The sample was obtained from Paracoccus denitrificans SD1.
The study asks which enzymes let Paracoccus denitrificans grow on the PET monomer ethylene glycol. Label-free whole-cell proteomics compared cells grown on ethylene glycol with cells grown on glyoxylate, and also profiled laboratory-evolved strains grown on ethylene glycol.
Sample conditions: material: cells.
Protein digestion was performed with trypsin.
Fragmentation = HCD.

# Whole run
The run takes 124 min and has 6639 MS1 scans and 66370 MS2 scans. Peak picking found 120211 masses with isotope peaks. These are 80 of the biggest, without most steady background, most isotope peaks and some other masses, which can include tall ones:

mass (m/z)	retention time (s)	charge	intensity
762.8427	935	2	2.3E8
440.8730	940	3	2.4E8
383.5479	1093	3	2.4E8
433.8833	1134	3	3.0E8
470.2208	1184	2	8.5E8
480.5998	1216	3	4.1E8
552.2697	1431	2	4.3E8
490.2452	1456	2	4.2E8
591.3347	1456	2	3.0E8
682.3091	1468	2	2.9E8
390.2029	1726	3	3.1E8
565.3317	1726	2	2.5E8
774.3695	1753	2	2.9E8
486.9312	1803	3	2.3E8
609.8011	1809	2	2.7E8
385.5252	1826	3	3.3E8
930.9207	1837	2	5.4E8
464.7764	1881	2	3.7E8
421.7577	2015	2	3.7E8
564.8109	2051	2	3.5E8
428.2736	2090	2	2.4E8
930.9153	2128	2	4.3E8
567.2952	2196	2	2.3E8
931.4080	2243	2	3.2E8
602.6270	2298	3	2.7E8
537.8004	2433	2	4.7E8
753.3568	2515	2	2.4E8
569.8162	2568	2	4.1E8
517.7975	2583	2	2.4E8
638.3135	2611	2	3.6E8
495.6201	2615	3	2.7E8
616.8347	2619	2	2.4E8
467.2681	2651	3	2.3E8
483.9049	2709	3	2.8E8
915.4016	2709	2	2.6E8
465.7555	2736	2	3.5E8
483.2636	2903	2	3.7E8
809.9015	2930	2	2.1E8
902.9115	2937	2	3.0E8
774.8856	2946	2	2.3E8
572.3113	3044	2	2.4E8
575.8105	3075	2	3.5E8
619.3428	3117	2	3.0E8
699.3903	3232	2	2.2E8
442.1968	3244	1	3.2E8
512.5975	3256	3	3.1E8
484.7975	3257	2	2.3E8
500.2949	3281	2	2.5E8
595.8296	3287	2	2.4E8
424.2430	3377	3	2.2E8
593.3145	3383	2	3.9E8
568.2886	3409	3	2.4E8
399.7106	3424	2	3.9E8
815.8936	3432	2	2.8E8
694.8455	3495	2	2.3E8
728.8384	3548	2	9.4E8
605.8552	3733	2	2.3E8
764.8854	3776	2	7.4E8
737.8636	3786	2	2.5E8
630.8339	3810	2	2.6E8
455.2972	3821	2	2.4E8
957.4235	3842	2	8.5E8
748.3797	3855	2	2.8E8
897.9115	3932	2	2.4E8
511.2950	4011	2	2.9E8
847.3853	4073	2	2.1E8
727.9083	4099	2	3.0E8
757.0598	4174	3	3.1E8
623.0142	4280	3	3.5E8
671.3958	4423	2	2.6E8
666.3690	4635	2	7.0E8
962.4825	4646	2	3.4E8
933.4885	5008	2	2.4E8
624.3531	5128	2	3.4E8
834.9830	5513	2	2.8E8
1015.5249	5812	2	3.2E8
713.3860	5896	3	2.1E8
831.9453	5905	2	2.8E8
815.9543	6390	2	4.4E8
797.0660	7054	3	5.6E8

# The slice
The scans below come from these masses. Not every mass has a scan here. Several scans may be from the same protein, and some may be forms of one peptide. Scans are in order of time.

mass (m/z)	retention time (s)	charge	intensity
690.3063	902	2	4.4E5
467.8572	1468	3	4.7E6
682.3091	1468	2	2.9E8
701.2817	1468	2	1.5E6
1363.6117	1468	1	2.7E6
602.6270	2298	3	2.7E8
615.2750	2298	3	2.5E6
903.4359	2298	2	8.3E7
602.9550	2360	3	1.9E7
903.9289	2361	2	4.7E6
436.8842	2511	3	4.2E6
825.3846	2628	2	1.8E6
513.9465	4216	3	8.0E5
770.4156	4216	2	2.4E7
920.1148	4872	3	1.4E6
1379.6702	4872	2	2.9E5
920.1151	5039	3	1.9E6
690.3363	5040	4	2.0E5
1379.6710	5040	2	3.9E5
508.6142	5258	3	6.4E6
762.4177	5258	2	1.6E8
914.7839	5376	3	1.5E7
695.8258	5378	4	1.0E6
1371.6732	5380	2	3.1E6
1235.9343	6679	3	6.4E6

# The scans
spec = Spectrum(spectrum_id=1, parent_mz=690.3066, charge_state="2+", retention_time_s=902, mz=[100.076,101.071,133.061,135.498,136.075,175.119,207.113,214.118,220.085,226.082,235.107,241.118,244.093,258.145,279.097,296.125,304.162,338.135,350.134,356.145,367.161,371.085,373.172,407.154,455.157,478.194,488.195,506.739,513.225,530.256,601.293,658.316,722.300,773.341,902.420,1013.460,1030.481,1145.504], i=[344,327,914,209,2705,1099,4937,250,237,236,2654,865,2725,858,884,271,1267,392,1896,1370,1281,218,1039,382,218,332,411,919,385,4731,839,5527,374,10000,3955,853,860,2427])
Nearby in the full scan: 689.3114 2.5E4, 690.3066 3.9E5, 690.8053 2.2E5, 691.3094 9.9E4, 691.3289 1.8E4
Identified fragments: none
Peptide: unidentified

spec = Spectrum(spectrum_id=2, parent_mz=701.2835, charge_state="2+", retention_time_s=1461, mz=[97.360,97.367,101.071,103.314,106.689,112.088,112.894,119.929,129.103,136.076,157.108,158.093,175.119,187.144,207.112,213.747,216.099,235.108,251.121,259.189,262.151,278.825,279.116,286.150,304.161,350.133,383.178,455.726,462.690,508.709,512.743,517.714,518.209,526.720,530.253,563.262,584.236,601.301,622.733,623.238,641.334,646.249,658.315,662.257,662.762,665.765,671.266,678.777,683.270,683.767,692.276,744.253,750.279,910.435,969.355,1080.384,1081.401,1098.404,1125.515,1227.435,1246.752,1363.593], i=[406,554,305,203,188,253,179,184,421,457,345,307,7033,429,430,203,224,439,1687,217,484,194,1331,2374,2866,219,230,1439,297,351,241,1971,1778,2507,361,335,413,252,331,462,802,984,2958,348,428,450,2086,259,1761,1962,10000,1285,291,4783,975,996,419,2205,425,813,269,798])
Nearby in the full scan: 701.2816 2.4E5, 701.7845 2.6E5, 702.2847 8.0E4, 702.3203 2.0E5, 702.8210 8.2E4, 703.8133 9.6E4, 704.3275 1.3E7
Identified fragments: 175.119 y1, 304.161 y2, 530.253 y4, 601.301 y5, 658.315 y6, 462.690 y8 2+, 526.720 y9 2+, 584.236 y10 2+, 665.765 y11 2+, 235.108 b2, 350.133 b3, 744.253 b6, 969.355 b9, 1098.404 b10, 1227.435 b11, 157.108 y1-H2O, 158.093 y1-NH3, 286.150 y2-H2O, 517.714 y9-H2O 2+, 518.209 y9-NH3 2+, 1080.384 b10-H2O, 207.112 a2, 692.276 prec-H2O 2+, 101.071 Imm-Q, 112.088 Imm-R-NH3, 136.076 Imm-Y
Peptide: AYDQIDGAPEER + a calcium ion in place of two protons (+37.947 Da) (site open)
Probability correct: 90%

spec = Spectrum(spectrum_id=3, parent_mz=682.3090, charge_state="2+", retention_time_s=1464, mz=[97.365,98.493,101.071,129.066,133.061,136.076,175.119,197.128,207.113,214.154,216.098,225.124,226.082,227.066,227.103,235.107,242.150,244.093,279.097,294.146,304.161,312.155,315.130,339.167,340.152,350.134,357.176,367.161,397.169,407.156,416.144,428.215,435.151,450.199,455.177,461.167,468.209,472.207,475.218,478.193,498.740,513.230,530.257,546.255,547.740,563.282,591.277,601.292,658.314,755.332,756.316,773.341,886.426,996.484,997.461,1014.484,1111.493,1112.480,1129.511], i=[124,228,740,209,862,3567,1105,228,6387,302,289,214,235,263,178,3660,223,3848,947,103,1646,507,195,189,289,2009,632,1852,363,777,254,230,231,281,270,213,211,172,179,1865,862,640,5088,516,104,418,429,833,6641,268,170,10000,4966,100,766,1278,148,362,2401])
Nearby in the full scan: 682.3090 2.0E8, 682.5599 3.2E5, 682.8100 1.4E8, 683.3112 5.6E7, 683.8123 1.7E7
Relative to scan 2, the neutral mass is about 37.95 Da lighter. The peaks in common include that scan's b2, b3, y1, y2, y4, y5 and y6.
Identified fragments: 175.119 y1, 304.161 y2, 530.257 y4, 601.292 y5, 658.314 y6, 773.341 y7, 886.426 y8, 1014.484 y9, 1129.511 y10, 235.107 b2, 350.134 b3, 478.193 b4, 591.277 b5, 513.230 y4-NH3, 755.332 y7-H2O, 756.316 y7-NH3, 997.461 y9-NH3, 498.740 y9-H2O 2+, 1111.493 y10-H2O, 1112.480 y10-NH3, 461.167 b4-NH3, 207.113 a2, 450.199 a4, 563.282 a5, 129.066 GA internal, 214.154 QI-CO internal, 216.098 DQ-CO internal, 227.103 PE internal, 242.150 QI internal, 244.093 DQ internal, 279.097 YD internal, 357.176 DQI internal, 407.156 YDQ internal, 472.207 DQID internal, 101.071 Imm-Q, 136.076 Imm-Y
Peptide: AYDQIDGAPEER
Probability correct: 99%

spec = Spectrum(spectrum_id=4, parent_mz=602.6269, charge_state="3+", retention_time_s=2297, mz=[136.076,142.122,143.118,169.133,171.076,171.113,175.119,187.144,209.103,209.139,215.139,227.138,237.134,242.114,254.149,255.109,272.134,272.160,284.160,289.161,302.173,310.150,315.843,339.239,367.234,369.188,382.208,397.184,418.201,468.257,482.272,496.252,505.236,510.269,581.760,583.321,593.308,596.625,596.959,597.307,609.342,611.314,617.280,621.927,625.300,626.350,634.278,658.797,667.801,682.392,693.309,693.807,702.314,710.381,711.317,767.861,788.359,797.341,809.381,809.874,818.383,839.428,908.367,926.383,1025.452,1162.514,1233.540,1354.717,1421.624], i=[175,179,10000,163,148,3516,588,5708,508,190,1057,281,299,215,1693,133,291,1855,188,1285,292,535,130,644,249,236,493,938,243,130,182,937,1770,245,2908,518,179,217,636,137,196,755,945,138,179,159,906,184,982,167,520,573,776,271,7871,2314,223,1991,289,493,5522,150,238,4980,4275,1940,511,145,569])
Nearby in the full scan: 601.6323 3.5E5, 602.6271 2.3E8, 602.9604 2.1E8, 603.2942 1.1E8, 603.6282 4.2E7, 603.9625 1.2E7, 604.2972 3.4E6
Identified fragments: 175.119 y1, 289.161 y2, 418.201 y3, 505.236 y4, 634.278 y5, 797.341 y6, 926.383 y7, 1025.452 y8, 1162.514 y9, 581.760 y9 2+, 1233.540 y10, 617.280 y10 2+, 667.801 y11 2+, 1421.624 y12, 711.317 y12 2+, 767.861 y13 2+, 818.383 y14 2+, 171.113 b2, 272.160 b3, 272.134 y2-NH3, 908.367 y7-H2O, 658.797 y11-H2O 2+, 702.314 y12-H2O 2+, 809.381 y14-H2O 2+, 809.874 y14-NH3 2+, 254.149 b3-H2O, 367.234 b4-H2O, 626.350 b7-H2O, 382.208 b8-H2O 2+, 143.118 a2, 596.625 prec-H2O 3+, 187.144 IT-CO internal, 209.103 AH internal, 209.139 HV-CO internal, 215.139 IT internal, 237.134 HV internal, 284.160 TIS-H2O internal, 302.173 TIS internal, 310.150 TAH internal, 397.184 STAH internal, 136.076 Imm-Y
Peptide: GITISTAHVEYESENR
Probability correct: 99%

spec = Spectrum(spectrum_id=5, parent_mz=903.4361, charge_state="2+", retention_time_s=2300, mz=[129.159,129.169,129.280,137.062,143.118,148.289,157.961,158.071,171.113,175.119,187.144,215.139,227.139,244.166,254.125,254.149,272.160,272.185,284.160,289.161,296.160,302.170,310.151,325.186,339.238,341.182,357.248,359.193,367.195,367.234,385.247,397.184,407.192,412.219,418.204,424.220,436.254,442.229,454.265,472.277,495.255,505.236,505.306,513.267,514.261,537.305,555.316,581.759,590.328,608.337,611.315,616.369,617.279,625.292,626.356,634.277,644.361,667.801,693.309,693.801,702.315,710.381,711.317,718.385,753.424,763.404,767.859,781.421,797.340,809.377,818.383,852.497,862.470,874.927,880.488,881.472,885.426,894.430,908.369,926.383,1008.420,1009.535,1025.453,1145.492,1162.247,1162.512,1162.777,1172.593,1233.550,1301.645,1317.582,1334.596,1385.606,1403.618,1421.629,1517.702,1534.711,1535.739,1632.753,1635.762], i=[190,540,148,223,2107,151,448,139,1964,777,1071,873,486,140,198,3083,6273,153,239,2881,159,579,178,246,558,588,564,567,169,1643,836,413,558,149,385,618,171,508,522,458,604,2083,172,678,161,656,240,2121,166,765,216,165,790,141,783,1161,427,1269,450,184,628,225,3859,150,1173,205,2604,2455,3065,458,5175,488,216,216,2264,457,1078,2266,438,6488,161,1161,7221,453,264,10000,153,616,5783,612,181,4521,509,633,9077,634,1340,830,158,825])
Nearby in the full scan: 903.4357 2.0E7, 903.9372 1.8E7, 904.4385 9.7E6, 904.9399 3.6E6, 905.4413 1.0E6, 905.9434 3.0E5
Same neutral mass as scan 4, in a different charge state and at about the same time. The peaks in common include scan 4's y9 2+, y10, y10 2+, y11 2+, y12, y12 2+, y13 2+ and y14 2+.
Identified fragments: 175.119 y1, 289.161 y2, 418.204 y3, 505.236 y4, 634.277 y5, 797.340 y6, 926.383 y7, 1025.453 y8, 1162.512 y9, 581.759 y9 2+, 1233.550 y10, 617.279 y10 2+, 1334.596 y11, 667.801 y11 2+, 1421.629 y12, 711.317 y12 2+, 1534.711 y13, 767.859 y13 2+, 1635.762 y14, 818.383 y14 2+, 874.927 y15 2+, 171.113 b2, 272.160 b3, 385.247 b4, 472.277 b5, 644.361 b7, 781.421 b8, 880.488 b9, 1009.535 b10, 1172.593 b11, 1301.645 b12, 1517.702 b14, 908.369 y7-H2O, 1008.420 y8-NH3, 1145.492 y9-NH3, 1403.618 y12-H2O, 702.315 y12-H2O 2+, 809.377 y14-H2O 2+, 254.149 b3-H2O, 367.234 b4-H2O, 454.265 b5-H2O, 555.316 b6-H2O, 626.356 b7-H2O, 763.404 b8-H2O, 862.470 b9-H2O, 143.118 a2, 244.166 a3, 357.248 a4, 616.369 a7, 753.424 a8, 852.497 a9, 894.430 prec-H2O 2+, 187.144 IT-CO internal, 215.139 IT internal, 284.160 TIS-H2O internal, 302.170 TIS internal, 310.151 TAH internal, 397.184 STAH internal
Peptide: GITISTAHVEYESENR
Probability correct: 99%

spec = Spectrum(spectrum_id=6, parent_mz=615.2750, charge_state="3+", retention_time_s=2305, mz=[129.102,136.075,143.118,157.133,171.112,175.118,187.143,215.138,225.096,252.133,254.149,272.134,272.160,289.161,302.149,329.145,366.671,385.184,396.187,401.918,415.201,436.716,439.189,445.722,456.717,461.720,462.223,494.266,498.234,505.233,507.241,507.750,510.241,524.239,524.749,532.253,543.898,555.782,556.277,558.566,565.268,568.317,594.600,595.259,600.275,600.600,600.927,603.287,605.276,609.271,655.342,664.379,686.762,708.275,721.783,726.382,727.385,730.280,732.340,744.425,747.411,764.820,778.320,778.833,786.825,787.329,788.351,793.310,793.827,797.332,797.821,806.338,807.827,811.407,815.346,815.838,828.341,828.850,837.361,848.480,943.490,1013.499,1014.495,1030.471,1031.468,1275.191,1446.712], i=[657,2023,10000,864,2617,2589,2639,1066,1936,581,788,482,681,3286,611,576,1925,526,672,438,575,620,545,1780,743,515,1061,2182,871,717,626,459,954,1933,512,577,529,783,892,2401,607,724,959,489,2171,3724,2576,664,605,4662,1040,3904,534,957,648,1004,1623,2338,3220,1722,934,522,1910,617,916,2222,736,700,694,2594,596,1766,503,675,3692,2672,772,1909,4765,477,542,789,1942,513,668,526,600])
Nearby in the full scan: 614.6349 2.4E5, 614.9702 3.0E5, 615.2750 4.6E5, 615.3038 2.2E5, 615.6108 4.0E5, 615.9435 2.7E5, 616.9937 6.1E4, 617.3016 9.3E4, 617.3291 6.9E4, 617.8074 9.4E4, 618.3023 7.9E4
Identified fragments: 175.118 y1, 289.161 y2, 505.233 y4, 797.332 y6, 686.762 y11 2+, 730.280 y12 2+, 786.825 y13 2+, 837.361 y14 2+, 558.566 y14 3+, 171.112 b2, 272.160 b3, 524.239 b10 2+, 778.320 b14 2+, 272.134 y2-NH3, 721.783 y12-NH3 2+, 828.341 y14-H2O 2+, 828.850 y14-NH3 2+, 254.149 b3-H2O, 143.118 a2, 609.271 prec-H2O 3+, 136.075 Imm-Y
Peptide: GITISTAHVEYESENR and a calcium ion in place of two protons (+37.947 Da), position not fixed by the fragments
Probability correct: 40%

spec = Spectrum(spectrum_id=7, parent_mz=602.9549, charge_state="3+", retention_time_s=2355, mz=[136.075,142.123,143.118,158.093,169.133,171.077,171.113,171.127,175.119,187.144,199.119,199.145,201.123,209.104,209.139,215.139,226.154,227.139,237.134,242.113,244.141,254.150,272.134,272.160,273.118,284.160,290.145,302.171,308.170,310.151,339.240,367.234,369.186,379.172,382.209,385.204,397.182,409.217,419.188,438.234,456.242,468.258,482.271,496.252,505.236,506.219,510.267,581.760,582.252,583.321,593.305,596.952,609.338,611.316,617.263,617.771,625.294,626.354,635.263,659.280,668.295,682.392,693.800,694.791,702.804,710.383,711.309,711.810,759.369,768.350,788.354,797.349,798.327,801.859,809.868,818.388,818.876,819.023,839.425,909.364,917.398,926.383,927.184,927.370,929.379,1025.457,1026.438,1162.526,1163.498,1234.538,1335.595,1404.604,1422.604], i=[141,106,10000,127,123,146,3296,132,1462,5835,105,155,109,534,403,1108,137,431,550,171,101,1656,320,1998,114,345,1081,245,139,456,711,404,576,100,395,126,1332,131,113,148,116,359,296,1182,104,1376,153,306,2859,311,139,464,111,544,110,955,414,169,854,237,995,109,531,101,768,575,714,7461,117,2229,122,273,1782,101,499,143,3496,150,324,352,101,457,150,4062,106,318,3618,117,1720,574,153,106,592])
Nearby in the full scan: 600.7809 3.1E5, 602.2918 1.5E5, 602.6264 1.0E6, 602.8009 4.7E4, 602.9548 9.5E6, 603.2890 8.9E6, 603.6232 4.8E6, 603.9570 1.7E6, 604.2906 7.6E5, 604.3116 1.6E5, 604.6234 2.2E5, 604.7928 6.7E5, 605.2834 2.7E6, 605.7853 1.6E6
Against scan 4, the neutral mass is about 0.98 Da heavier. The peaks in common include that scan's b2, b3 and y1. Moved by the same mass: that scan's y2 to 290.145, y3 to 419.188, y4 to 506.219, y5 to 635.263, y6 to 798.327.
Identified fragments: 175.119 y1, 290.145 y2, 419.188 y3, 506.219 y4, 635.263 y5, 798.327 y6, 927.370 y7, 1026.438 y8, 1163.498 y9, 582.252 y9 2+, 1234.538 y10, 617.771 y10 2+, 668.295 y11 2+, 1422.604 y12, 711.810 y12 2+, 768.350 y13 2+, 818.876 y14 2+, 171.113 b2, 272.160 b3, 158.093 y1-NH3, 272.134 y2-H2O, 273.118 y2-NH3, 909.364 y7-H2O, 1404.604 y12-H2O, 702.804 y12-H2O 2+, 809.868 y14-H2O 2+, 254.150 b3-H2O, 367.234 b4-H2O, 626.354 b7-H2O, 382.209 b8-H2O 2+, 143.118 a2, 596.952 prec-H2O 3+, 187.144 IT-CO internal, 201.123 IS internal, 209.104 AH internal, 209.139 HV-CO internal, 215.139 IT internal, 237.134 HV internal, 284.160 TIS-H2O internal, 302.171 TIS internal, 308.170 AHV internal, 310.151 TAH internal, 397.182 STAH internal, 409.217 TAHV internal, 136.075 Imm-Y
Peptide: GITISTAHVEYESEN(deam)R
Probability correct: 99%

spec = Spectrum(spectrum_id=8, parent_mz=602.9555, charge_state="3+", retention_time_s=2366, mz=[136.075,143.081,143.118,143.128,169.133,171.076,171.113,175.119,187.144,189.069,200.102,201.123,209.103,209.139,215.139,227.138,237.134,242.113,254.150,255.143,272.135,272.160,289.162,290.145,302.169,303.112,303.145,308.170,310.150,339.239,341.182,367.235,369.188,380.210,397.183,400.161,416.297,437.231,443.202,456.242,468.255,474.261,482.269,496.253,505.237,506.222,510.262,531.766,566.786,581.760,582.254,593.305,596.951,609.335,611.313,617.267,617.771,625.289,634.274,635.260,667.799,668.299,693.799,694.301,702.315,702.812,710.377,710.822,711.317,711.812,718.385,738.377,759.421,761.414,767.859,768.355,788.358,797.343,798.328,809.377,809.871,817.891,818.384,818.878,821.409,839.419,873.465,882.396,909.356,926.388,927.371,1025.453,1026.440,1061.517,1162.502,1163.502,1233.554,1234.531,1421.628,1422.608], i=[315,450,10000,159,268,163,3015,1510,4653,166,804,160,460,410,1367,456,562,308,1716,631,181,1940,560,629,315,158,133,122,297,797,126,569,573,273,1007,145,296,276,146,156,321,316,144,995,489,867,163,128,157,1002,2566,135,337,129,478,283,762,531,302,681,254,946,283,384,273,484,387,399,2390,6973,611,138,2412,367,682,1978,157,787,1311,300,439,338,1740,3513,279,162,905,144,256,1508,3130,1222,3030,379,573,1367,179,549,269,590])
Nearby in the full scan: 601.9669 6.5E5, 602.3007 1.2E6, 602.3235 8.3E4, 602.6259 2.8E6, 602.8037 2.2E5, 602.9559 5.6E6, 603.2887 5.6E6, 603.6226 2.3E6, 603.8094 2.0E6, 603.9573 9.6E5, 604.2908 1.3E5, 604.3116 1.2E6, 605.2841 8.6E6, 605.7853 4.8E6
Same precursor as scan 7 and at about the same time. Shared peaks include scan 7's y9 2+, y10, y10 2+, y11 2+, y12, y12 2+, y13 2+ and y14 2+.
Identified fragments: 175.119 y1, 290.145 y2, 506.222 y4, 635.260 y5, 798.328 y6, 927.371 y7, 1026.440 y8, 1163.502 y9, 582.254 y9 2+, 1234.531 y10, 617.771 y10 2+, 668.299 y11 2+, 1422.608 y12, 711.812 y12 2+, 768.355 y13 2+, 818.878 y14 2+, 171.113 b2, 272.160 b3, 272.135 y2-H2O, 909.356 y7-H2O, 702.812 y12-H2O 2+, 809.871 y14-H2O 2+, 254.150 b3-H2O, 367.235 b4-H2O, 143.118 a2, 596.951 prec-H2O 3+, 187.144 IT-CO internal, 201.123 IS internal, 209.103 AH internal, 209.139 HV-CO internal, 215.139 IT internal, 237.134 HV internal, 302.169 TIS internal, 308.170 AHV internal, 310.150 TAH internal, 397.183 STAH internal, 136.075 Imm-Y
Peptide: GITISTAHVEYESEN(deam)R
Probability correct: 80%

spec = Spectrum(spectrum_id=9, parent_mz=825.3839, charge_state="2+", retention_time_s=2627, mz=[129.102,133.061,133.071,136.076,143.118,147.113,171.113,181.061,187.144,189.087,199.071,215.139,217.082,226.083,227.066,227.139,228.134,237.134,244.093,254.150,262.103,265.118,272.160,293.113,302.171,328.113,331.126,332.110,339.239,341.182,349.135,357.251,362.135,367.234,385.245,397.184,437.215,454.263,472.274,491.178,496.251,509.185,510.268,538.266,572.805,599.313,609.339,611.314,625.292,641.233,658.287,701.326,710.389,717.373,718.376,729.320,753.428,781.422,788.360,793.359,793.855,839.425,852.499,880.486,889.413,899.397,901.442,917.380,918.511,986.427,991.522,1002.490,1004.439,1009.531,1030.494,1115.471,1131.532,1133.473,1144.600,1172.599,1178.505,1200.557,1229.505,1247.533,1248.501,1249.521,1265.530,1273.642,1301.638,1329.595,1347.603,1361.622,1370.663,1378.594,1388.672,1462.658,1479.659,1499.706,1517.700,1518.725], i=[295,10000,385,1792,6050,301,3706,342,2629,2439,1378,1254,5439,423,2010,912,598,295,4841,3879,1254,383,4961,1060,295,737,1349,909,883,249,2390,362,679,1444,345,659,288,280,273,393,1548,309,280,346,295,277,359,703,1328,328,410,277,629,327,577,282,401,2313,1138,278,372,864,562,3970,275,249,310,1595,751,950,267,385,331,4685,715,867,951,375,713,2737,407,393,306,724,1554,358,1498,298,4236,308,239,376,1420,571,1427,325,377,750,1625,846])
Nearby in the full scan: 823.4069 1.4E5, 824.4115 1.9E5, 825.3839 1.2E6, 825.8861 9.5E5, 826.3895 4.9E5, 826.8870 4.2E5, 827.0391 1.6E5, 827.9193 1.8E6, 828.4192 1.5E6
Relative to scan 5, this peptide measures about 156.10 Da lighter. Recurring here: scan 5's b4, b5, b8, b9, b10, b11, b12 and b14. Shifted by that mass: that scan's y2 to 133.061 (y1 here), y3 to 262.103 (y2 here), y4 to 349.135 (y3 here), y6 to 641.233 (y5 here), y11 to 1178.505 (y10 here).
Identified fragments: 133.061 y1, 262.103 y2, 349.135 y3, 641.233 y5, 1178.505 y10, 1265.530 y11, 1479.659 y13, 171.113 b2, 272.160 b3, 385.245 b4, 472.274 b5, 781.422 b8, 880.486 b9, 1009.531 b10, 1172.599 b11, 1301.638 b12, 1388.672 b13, 1517.700 b14, 244.093 y2-H2O, 331.126 y3-H2O, 332.110 y3-NH3, 1248.501 y11-NH3, 788.360 y14-NH3 2+, 254.150 b3-H2O, 367.234 b4-H2O, 454.263 b5-H2O, 991.522 b10-H2O, 1370.663 b13-H2O, 1499.706 b14-H2O, 143.118 a2, 357.251 a4, 753.428 a8, 852.499 a9, 1144.600 a11, 1273.642 a12, 187.144 IT-CO internal, 189.087 ST internal, 199.071 ES-H2O internal, 215.139 IT internal, 217.082 ES internal, 237.134 HV internal, 265.118 EY-CO internal, 293.113 EY internal, 302.171 TIS internal, 397.184 STAH internal, 437.215 AHVE internal, 509.185 EYES internal, 136.076 Imm-Y
Peptide: GITISTAHVEYESEN
Probability correct: 98%

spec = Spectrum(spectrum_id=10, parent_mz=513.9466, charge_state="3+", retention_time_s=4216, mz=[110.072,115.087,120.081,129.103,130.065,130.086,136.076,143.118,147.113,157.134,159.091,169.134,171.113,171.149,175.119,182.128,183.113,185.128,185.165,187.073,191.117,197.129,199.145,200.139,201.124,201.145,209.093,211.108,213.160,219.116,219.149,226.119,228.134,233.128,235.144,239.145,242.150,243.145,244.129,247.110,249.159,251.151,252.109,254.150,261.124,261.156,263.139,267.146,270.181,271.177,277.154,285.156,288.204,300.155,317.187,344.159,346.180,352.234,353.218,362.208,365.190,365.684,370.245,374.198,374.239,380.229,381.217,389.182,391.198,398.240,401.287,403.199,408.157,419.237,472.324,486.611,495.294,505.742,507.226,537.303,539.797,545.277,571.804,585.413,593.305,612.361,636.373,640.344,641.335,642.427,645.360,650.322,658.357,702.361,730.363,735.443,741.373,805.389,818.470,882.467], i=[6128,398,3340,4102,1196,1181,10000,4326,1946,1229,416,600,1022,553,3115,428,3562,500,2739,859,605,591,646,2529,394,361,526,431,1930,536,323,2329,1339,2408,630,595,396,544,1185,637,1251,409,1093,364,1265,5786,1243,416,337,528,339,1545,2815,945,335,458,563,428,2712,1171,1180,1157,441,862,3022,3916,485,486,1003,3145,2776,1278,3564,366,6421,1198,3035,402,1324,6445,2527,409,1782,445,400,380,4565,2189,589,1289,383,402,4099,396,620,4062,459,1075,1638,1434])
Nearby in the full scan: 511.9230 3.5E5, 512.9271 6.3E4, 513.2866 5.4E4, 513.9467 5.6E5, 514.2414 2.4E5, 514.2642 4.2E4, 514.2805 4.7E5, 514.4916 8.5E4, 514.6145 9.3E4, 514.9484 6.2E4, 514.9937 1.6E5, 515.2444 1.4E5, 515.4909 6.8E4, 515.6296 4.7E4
Identified fragments: 147.113 y1, 261.156 y2, 374.239 y3, 537.303 y4, 636.373 y5, 735.443 y6, 571.804 y9 2+, 228.134 b2, 285.156 b3, 398.240 b4, 495.294 b5, 658.357 b6, 805.389 b7, 129.103 y1-H2O, 130.086 y1-NH3, 243.145 y2-H2O, 244.129 y2-NH3, 539.797 y9-CH4SO 2+, 211.108 b2-NH3, 267.146 b3-H2O, 380.229 b4-H2O, 381.217 b4-NH3, 640.344 b6-H2O, 641.335 b6-NH3, 200.139 a2, 370.245 a4, 143.118 GI-CO internal, 171.113 GI internal, 171.149 VV-CO internal, 199.145 VV internal, 219.116 M(ox)V-CO internal, 233.128 PY-CO internal, 235.144 VY-CO internal, 247.110 M(ox)V internal, 249.159 YL-CO internal, 261.124 PY internal, 263.139 VY internal, 270.181 VGI internal, 277.154 YL internal, 346.180 M(ox)VV internal, 362.208 VVY internal, 391.198 YLN internal, 408.157 PYM(ox) internal, 507.226 PYM(ox)V internal, 136.076 Imm-Y, 201.145 a2 isotope
Peptide: QVGIPYM(ox)VVYLNK
Probability correct: 99%

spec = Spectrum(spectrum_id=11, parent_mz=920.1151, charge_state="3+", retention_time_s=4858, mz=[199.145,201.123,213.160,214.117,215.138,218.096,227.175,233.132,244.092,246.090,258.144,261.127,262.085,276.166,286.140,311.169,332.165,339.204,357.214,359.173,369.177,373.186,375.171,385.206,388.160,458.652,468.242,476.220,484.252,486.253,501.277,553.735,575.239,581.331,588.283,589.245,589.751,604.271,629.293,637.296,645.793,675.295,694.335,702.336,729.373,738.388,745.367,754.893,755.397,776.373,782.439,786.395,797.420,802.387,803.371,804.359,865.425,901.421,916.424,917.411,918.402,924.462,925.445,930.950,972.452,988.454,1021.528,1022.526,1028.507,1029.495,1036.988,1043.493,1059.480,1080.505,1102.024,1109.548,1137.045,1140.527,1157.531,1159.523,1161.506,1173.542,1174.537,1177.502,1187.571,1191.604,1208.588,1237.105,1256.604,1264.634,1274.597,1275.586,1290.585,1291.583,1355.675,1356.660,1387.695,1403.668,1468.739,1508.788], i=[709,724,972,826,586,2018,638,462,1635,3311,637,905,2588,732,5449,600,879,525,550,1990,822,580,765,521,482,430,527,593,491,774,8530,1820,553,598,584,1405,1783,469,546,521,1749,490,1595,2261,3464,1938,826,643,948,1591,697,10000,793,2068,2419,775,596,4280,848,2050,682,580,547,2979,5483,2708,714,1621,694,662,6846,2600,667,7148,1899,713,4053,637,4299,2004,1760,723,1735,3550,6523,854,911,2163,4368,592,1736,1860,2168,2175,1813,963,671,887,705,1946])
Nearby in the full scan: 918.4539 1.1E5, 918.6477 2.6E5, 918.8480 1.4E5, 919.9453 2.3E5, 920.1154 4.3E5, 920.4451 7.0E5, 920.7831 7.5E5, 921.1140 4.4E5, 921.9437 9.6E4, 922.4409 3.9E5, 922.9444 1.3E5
Identified fragments: 276.166 y2, 501.277 y4, 729.373 y6, 786.395 y7, 901.421 y8, 972.452 y9, 1043.493 y10, 1157.531 y11, 1256.604 y12, 1355.675 y13, 1468.739 y14, 262.085 b2, 375.171 b3, 476.220 b4, 604.271 b6, 803.371 b8, 1177.502 b12, 1290.585 b13, 1403.668 b14, 484.252 y4-NH3, 1140.527 y11-NH3, 311.169 b3-CH4SO, 244.092 DGA internal, 1291.583 b13 isotope
Peptide: NM(ox)ITGAAQMDGAILVVNAADGPMPQTR
Probability correct: 95%

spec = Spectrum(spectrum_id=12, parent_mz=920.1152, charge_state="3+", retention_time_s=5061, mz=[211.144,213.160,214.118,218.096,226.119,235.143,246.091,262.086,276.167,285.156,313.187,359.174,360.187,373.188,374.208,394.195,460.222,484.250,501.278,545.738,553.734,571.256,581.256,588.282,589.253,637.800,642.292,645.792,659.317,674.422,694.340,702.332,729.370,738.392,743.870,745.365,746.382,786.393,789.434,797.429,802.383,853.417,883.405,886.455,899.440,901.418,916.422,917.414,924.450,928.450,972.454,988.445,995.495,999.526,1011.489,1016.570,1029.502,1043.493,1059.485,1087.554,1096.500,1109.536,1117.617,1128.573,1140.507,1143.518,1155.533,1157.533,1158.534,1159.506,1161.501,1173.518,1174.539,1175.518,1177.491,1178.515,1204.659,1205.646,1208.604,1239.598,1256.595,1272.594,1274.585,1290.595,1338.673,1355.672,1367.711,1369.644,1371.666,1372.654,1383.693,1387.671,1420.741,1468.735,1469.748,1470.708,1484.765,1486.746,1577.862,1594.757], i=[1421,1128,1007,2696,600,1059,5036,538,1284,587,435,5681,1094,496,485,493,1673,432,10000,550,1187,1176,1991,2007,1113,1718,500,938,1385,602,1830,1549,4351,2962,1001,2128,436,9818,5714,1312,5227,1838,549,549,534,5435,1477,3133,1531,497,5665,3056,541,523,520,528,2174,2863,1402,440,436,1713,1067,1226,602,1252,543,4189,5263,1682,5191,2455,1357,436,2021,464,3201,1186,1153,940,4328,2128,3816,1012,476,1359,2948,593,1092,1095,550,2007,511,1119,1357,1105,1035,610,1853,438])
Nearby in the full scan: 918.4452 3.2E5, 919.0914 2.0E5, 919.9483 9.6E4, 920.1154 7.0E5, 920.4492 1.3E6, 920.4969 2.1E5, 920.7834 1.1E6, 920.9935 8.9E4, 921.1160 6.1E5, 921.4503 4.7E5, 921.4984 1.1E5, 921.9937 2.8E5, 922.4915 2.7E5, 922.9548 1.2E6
The same precursor as scan 11, but 3 min later. A modification may sit on another residue here, which would move the fragments between the two sites. Recurring here: scan 11's y6, y7, y8, y9, y10, y11, y12 and y13.
Identified fragments: 276.167 y2, 501.278 y4, 729.370 y6, 786.393 y7, 901.418 y8, 972.454 y9, 1043.493 y10, 1157.533 y11, 1256.595 y12, 1355.672 y13, 246.091 b2, 359.174 b3, 460.222 b4, 588.282 b6, 659.317 b7, 1177.491 b12, 484.250 y4-NH3, 883.405 y8-H2O, 1140.507 y11-NH3, 571.256 b6-NH3, 642.292 b7-NH3, 218.096 a2, 213.160 LV internal, 214.118 VN internal, 226.119 PQ internal, 285.156 VNA internal, 313.187 VVN internal, 1158.534 y11 isotope
Peptide: NMITGAAQM(ox)DGAILVVNAADGPMPQTR
Probability correct: 95%

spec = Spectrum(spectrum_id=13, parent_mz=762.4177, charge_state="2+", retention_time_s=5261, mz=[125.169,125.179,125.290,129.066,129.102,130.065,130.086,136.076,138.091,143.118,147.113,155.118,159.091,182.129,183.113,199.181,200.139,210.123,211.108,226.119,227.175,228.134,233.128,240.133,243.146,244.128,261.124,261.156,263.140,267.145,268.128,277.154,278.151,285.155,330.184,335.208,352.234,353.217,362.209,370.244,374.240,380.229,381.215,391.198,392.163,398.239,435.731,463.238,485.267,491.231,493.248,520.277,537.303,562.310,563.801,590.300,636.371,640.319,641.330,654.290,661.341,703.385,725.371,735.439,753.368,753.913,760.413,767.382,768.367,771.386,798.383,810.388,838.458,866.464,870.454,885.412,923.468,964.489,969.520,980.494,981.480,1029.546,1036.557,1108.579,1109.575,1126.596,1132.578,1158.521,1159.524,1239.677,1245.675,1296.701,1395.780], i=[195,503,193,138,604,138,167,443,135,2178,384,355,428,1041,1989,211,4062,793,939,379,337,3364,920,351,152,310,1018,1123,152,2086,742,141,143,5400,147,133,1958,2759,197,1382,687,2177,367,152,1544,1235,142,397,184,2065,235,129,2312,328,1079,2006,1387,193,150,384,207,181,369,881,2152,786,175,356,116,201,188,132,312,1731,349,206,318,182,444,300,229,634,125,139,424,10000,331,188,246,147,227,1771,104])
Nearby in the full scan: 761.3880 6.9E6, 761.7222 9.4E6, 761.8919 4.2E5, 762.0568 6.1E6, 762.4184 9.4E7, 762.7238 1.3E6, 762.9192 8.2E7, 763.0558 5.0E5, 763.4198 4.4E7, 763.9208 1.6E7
Compared with scan 10, the neutral mass is about 16.00 Da lighter. Shared peaks include that scan's b3, b4, y1, y2, y3, y4, y5 and y6. Shifted by that mass, divided by the ion's charge: that scan's y9 2+ to 563.801.
Identified fragments: 147.113 y1, 261.156 y2, 374.240 y3, 537.303 y4, 636.371 y5, 735.439 y6, 1029.546 y8, 1126.596 y9, 563.801 y9 2+, 1239.677 y10, 1296.701 y11, 1395.780 y12, 228.134 b2, 285.155 b3, 398.239 b4, 129.102 y1-H2O, 130.086 y1-NH3, 243.146 y2-H2O, 244.128 y2-NH3, 520.277 y4-NH3, 1109.575 y9-NH3, 210.123 b2-H2O, 211.108 b2-NH3, 267.145 b3-H2O, 268.128 b3-NH3, 380.229 b4-H2O, 381.215 b4-NH3, 641.330 b6-NH3, 771.386 b7-H2O, 870.454 b8-H2O, 969.520 b9-H2O, 1132.578 b10-H2O, 1245.675 b11-H2O, 200.139 a2, 370.244 a4, 233.128 PY-CO internal, 261.124 PY internal, 263.140 VY internal, 277.154 YL internal, 330.184 MVV internal, 362.209 VVY internal, 391.198 YLN internal, 392.163 PYM internal, 491.231 PYMV internal, 493.248 YMVV internal, 590.300 PYMVV internal, 753.368 PYMVVY internal, 136.076 Imm-Y
Peptide: QVGIPYMVVYLNK
Probability correct: 95%

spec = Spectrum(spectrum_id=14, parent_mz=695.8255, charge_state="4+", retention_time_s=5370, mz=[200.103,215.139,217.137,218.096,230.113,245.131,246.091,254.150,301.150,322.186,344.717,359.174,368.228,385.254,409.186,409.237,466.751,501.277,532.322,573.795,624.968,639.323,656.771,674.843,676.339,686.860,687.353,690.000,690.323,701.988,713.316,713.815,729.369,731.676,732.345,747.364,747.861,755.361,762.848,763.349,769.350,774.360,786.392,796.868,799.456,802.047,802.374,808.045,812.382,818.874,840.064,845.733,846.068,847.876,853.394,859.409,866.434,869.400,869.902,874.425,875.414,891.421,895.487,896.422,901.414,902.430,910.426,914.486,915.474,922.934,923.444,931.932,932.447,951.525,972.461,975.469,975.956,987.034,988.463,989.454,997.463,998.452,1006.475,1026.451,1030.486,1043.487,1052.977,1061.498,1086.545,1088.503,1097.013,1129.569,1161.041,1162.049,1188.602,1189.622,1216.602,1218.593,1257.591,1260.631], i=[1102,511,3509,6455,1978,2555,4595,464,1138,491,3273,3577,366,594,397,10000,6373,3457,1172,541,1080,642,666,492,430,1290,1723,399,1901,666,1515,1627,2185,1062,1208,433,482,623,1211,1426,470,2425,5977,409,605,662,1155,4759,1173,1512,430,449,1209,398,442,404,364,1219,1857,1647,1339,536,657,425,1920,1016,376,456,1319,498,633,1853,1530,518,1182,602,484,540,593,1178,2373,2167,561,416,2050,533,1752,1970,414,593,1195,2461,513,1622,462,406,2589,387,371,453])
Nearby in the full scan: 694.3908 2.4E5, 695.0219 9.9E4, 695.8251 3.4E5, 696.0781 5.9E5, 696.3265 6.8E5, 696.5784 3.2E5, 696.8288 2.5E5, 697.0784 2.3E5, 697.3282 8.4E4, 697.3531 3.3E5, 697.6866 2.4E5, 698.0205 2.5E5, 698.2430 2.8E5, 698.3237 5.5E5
Relative to scan 12, this peptide measures about 21.95 Da heavier. Shared peaks include scan 12's b2, b3, y4, y6, y7, y8, y9 and y10.
Identified fragments: 501.277 y4, 729.369 y6, 786.392 y7, 901.414 y8, 972.461 y9, 1043.487 y10, 931.932 y18 2+, 997.463 y19 2+, 1061.498 y20 2+, 1097.013 y21 2+, 1161.041 y23 2+, 246.091 b2, 359.174 b3, 1026.451 y10-NH3, 922.934 y18-H2O 2+, 923.444 y18-NH3 2+, 988.463 y19-H2O 2+, 1052.977 y20-NH3 2+, 1088.503 y21-NH3 2+, 218.096 a2, 200.103 GAA internal, 230.113 TGA internal, 301.150 TGAA internal
Peptide: NMITGAAQMDGAILVVNAADGPMPQTR + a calcium ion in place of two protons (+37.947 Da) (site open)
Probability correct: 90%

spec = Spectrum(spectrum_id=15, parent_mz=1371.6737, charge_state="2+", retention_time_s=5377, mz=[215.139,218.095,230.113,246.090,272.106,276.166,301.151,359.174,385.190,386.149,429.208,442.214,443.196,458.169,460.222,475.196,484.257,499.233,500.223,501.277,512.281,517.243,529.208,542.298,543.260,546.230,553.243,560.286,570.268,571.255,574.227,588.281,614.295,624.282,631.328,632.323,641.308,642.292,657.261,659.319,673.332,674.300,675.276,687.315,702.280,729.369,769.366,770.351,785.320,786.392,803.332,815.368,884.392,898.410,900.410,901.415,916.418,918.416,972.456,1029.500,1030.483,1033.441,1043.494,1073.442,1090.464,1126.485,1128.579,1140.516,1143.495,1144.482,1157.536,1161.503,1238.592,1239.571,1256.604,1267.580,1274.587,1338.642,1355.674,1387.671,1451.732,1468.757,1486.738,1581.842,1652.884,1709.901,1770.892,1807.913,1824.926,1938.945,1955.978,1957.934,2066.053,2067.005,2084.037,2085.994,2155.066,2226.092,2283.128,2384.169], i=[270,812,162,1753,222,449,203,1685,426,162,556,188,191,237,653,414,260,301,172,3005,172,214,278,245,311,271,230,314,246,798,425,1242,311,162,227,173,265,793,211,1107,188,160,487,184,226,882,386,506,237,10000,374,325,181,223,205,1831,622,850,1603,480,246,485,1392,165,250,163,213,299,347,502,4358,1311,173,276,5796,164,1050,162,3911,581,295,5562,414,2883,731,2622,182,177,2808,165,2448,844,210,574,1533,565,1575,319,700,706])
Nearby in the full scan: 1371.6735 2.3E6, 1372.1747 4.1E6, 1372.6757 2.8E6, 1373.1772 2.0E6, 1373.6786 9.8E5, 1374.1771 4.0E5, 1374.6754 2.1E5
Compared with scan 11, this peptide measures about 15.99 Da lighter. Shared peaks include scan 11's y7, y8, y9, y10, y11, y12, y13 and y14. Shifted by that mass: scan 11's b2 to 246.090, b3 to 359.174, b4 to 460.222, b6 to 588.281, b12 to 1161.503.
Identified fragments: 276.166 y2, 501.277 y4, 632.323 y5, 729.369 y6, 786.392 y7, 901.415 y8, 972.456 y9, 1043.494 y10, 1157.536 y11, 1256.604 y12, 1355.674 y13, 1468.757 y14, 1581.842 y15, 1652.884 y16, 1709.901 y17, 1824.926 y18, 1955.978 y19, 2084.037 y20, 2155.066 y21, 2226.092 y22, 2283.128 y23, 2384.169 y24, 246.090 b2, 359.174 b3, 460.222 b4, 517.243 b5, 588.281 b6, 659.319 b7, 918.416 b9, 1033.441 b10, 1090.464 b11, 1161.503 b12, 1274.587 b13, 1387.671 b14, 1486.738 b15, 1770.892 b18, 884.392 y8-NH3, 1140.516 y11-NH3, 1238.592 y12-H2O, 1239.571 y12-NH3, 1338.642 y13-NH3, 1451.732 y14-NH3, 1807.913 y18-NH3, 2067.005 y20-NH3, 442.214 b4-H2O, 443.196 b4-NH3, 499.233 b5-H2O, 570.268 b6-H2O, 571.255 b6-NH3, 641.308 b7-H2O, 642.292 b7-NH3, 769.366 b8-H2O, 770.351 b8-NH3, 900.410 b9-H2O, 1073.442 b11-NH3, 1143.495 b12-H2O, 1144.482 b12-NH3, 1938.945 b20-H2O, 218.095 a2, 560.286 a6, 215.139 IT internal, 230.113 QT internal, 301.151 TGAA internal
Peptide: NMITGAAQMDGAILVVNAADGPMPQTR
Probability correct: 99%

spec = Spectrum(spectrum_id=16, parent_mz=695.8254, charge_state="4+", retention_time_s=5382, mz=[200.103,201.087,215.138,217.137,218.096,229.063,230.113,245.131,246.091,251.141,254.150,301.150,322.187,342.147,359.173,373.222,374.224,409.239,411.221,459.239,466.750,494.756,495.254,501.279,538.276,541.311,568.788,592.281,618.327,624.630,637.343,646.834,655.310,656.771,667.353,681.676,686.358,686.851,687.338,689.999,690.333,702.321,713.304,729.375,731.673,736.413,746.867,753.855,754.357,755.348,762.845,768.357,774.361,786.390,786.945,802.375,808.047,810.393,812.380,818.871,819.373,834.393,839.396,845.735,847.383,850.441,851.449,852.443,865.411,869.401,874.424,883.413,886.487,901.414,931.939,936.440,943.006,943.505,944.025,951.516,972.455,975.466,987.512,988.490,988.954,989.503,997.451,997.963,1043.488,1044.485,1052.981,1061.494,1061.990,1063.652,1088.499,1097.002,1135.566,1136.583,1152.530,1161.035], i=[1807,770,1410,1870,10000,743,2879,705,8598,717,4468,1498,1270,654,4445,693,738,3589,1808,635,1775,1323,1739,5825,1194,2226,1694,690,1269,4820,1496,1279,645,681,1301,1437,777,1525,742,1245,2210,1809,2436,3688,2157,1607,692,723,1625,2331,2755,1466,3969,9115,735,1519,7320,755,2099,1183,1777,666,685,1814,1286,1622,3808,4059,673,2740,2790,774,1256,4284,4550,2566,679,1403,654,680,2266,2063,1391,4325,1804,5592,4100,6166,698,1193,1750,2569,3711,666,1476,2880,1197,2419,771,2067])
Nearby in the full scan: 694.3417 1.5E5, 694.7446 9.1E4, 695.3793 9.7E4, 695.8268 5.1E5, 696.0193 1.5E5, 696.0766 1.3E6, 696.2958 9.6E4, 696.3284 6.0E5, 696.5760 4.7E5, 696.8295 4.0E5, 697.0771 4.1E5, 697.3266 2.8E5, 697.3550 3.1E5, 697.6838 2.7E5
The same neutral mass and time as scan 14, whose y8, y9, y10, y18 2+, y19 2+, y20 2+, y21 2+ and y23 2+ are here too. So it is probably the same peptide, though this scan can't settle it alone.
Identified fragments: none
Peptide: unidentified

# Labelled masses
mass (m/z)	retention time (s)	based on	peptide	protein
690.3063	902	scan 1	unknown	-
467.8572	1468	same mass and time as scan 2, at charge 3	AYDQIDGAPEER plus a calcium ion in place of two protons (+37.947 Da), site not determined	tuf1
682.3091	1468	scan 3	AYDQIDGAPEER	tuf1
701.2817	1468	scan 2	AYDQIDGAPEER, carrying a calcium ion in place of two protons (+37.947 Da) at an undetermined site	tuf1
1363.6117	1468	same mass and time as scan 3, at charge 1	AYDQIDGAPEER	tuf1
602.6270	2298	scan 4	GITISTAHVEYESENR	tuf1
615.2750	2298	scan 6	GITISTAHVEYESENR plus a calcium ion in place of two protons (+37.947 Da), site not determined (only a guess)	tuf1, if the peptide is right
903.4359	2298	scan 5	GITISTAHVEYESENR	tuf1
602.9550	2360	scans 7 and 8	GITISTAHVEYESEN(deam)R	tuf1
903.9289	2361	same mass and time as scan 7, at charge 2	GITISTAHVEYESEN(deam)R	tuf1
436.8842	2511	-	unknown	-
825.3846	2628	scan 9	GITISTAHVEYESEN	tuf1
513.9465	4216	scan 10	QVGIPYM(ox)VVYLNK	tuf1
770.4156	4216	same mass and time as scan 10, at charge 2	QVGIPYM(ox)VVYLNK	tuf1
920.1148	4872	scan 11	NM(ox)ITGAAQMDGAILVVNAADGPMPQTR	tuf1
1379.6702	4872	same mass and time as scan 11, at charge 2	NM(ox)ITGAAQMDGAILVVNAADGPMPQTR	tuf1
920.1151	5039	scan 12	NMITGAAQM(ox)DGAILVVNAADGPMPQTR	tuf1
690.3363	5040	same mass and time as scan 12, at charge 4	NMITGAAQM(ox)DGAILVVNAADGPMPQTR	tuf1
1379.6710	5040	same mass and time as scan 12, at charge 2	NMITGAAQM(ox)DGAILVVNAADGPMPQTR	tuf1
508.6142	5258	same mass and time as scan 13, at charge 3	QVGIPYMVVYLNK	tuf1
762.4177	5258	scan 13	QVGIPYMVVYLNK	tuf1
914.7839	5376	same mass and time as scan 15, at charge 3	NMITGAAQMDGAILVVNAADGPMPQTR	tuf1
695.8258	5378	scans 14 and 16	NMITGAAQMDGAILVVNAADGPMPQTR with a calcium ion in place of two protons (+37.947 Da); the site is not settled	tuf1
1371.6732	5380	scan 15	NMITGAAQMDGAILVVNAADGPMPQTR	tuf1
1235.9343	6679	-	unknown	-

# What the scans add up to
- Scans 2, 3, 4, 5, 7, 9, 10, 11, 12, 13, 14 and 15: 5 peptides of Elongation factor Tu (tuf1, A1B002). These scans cover residues 41-52, 55-70, 86-112 and 120-132 of its 391 residues. Scans 6 and 8 may belong here too.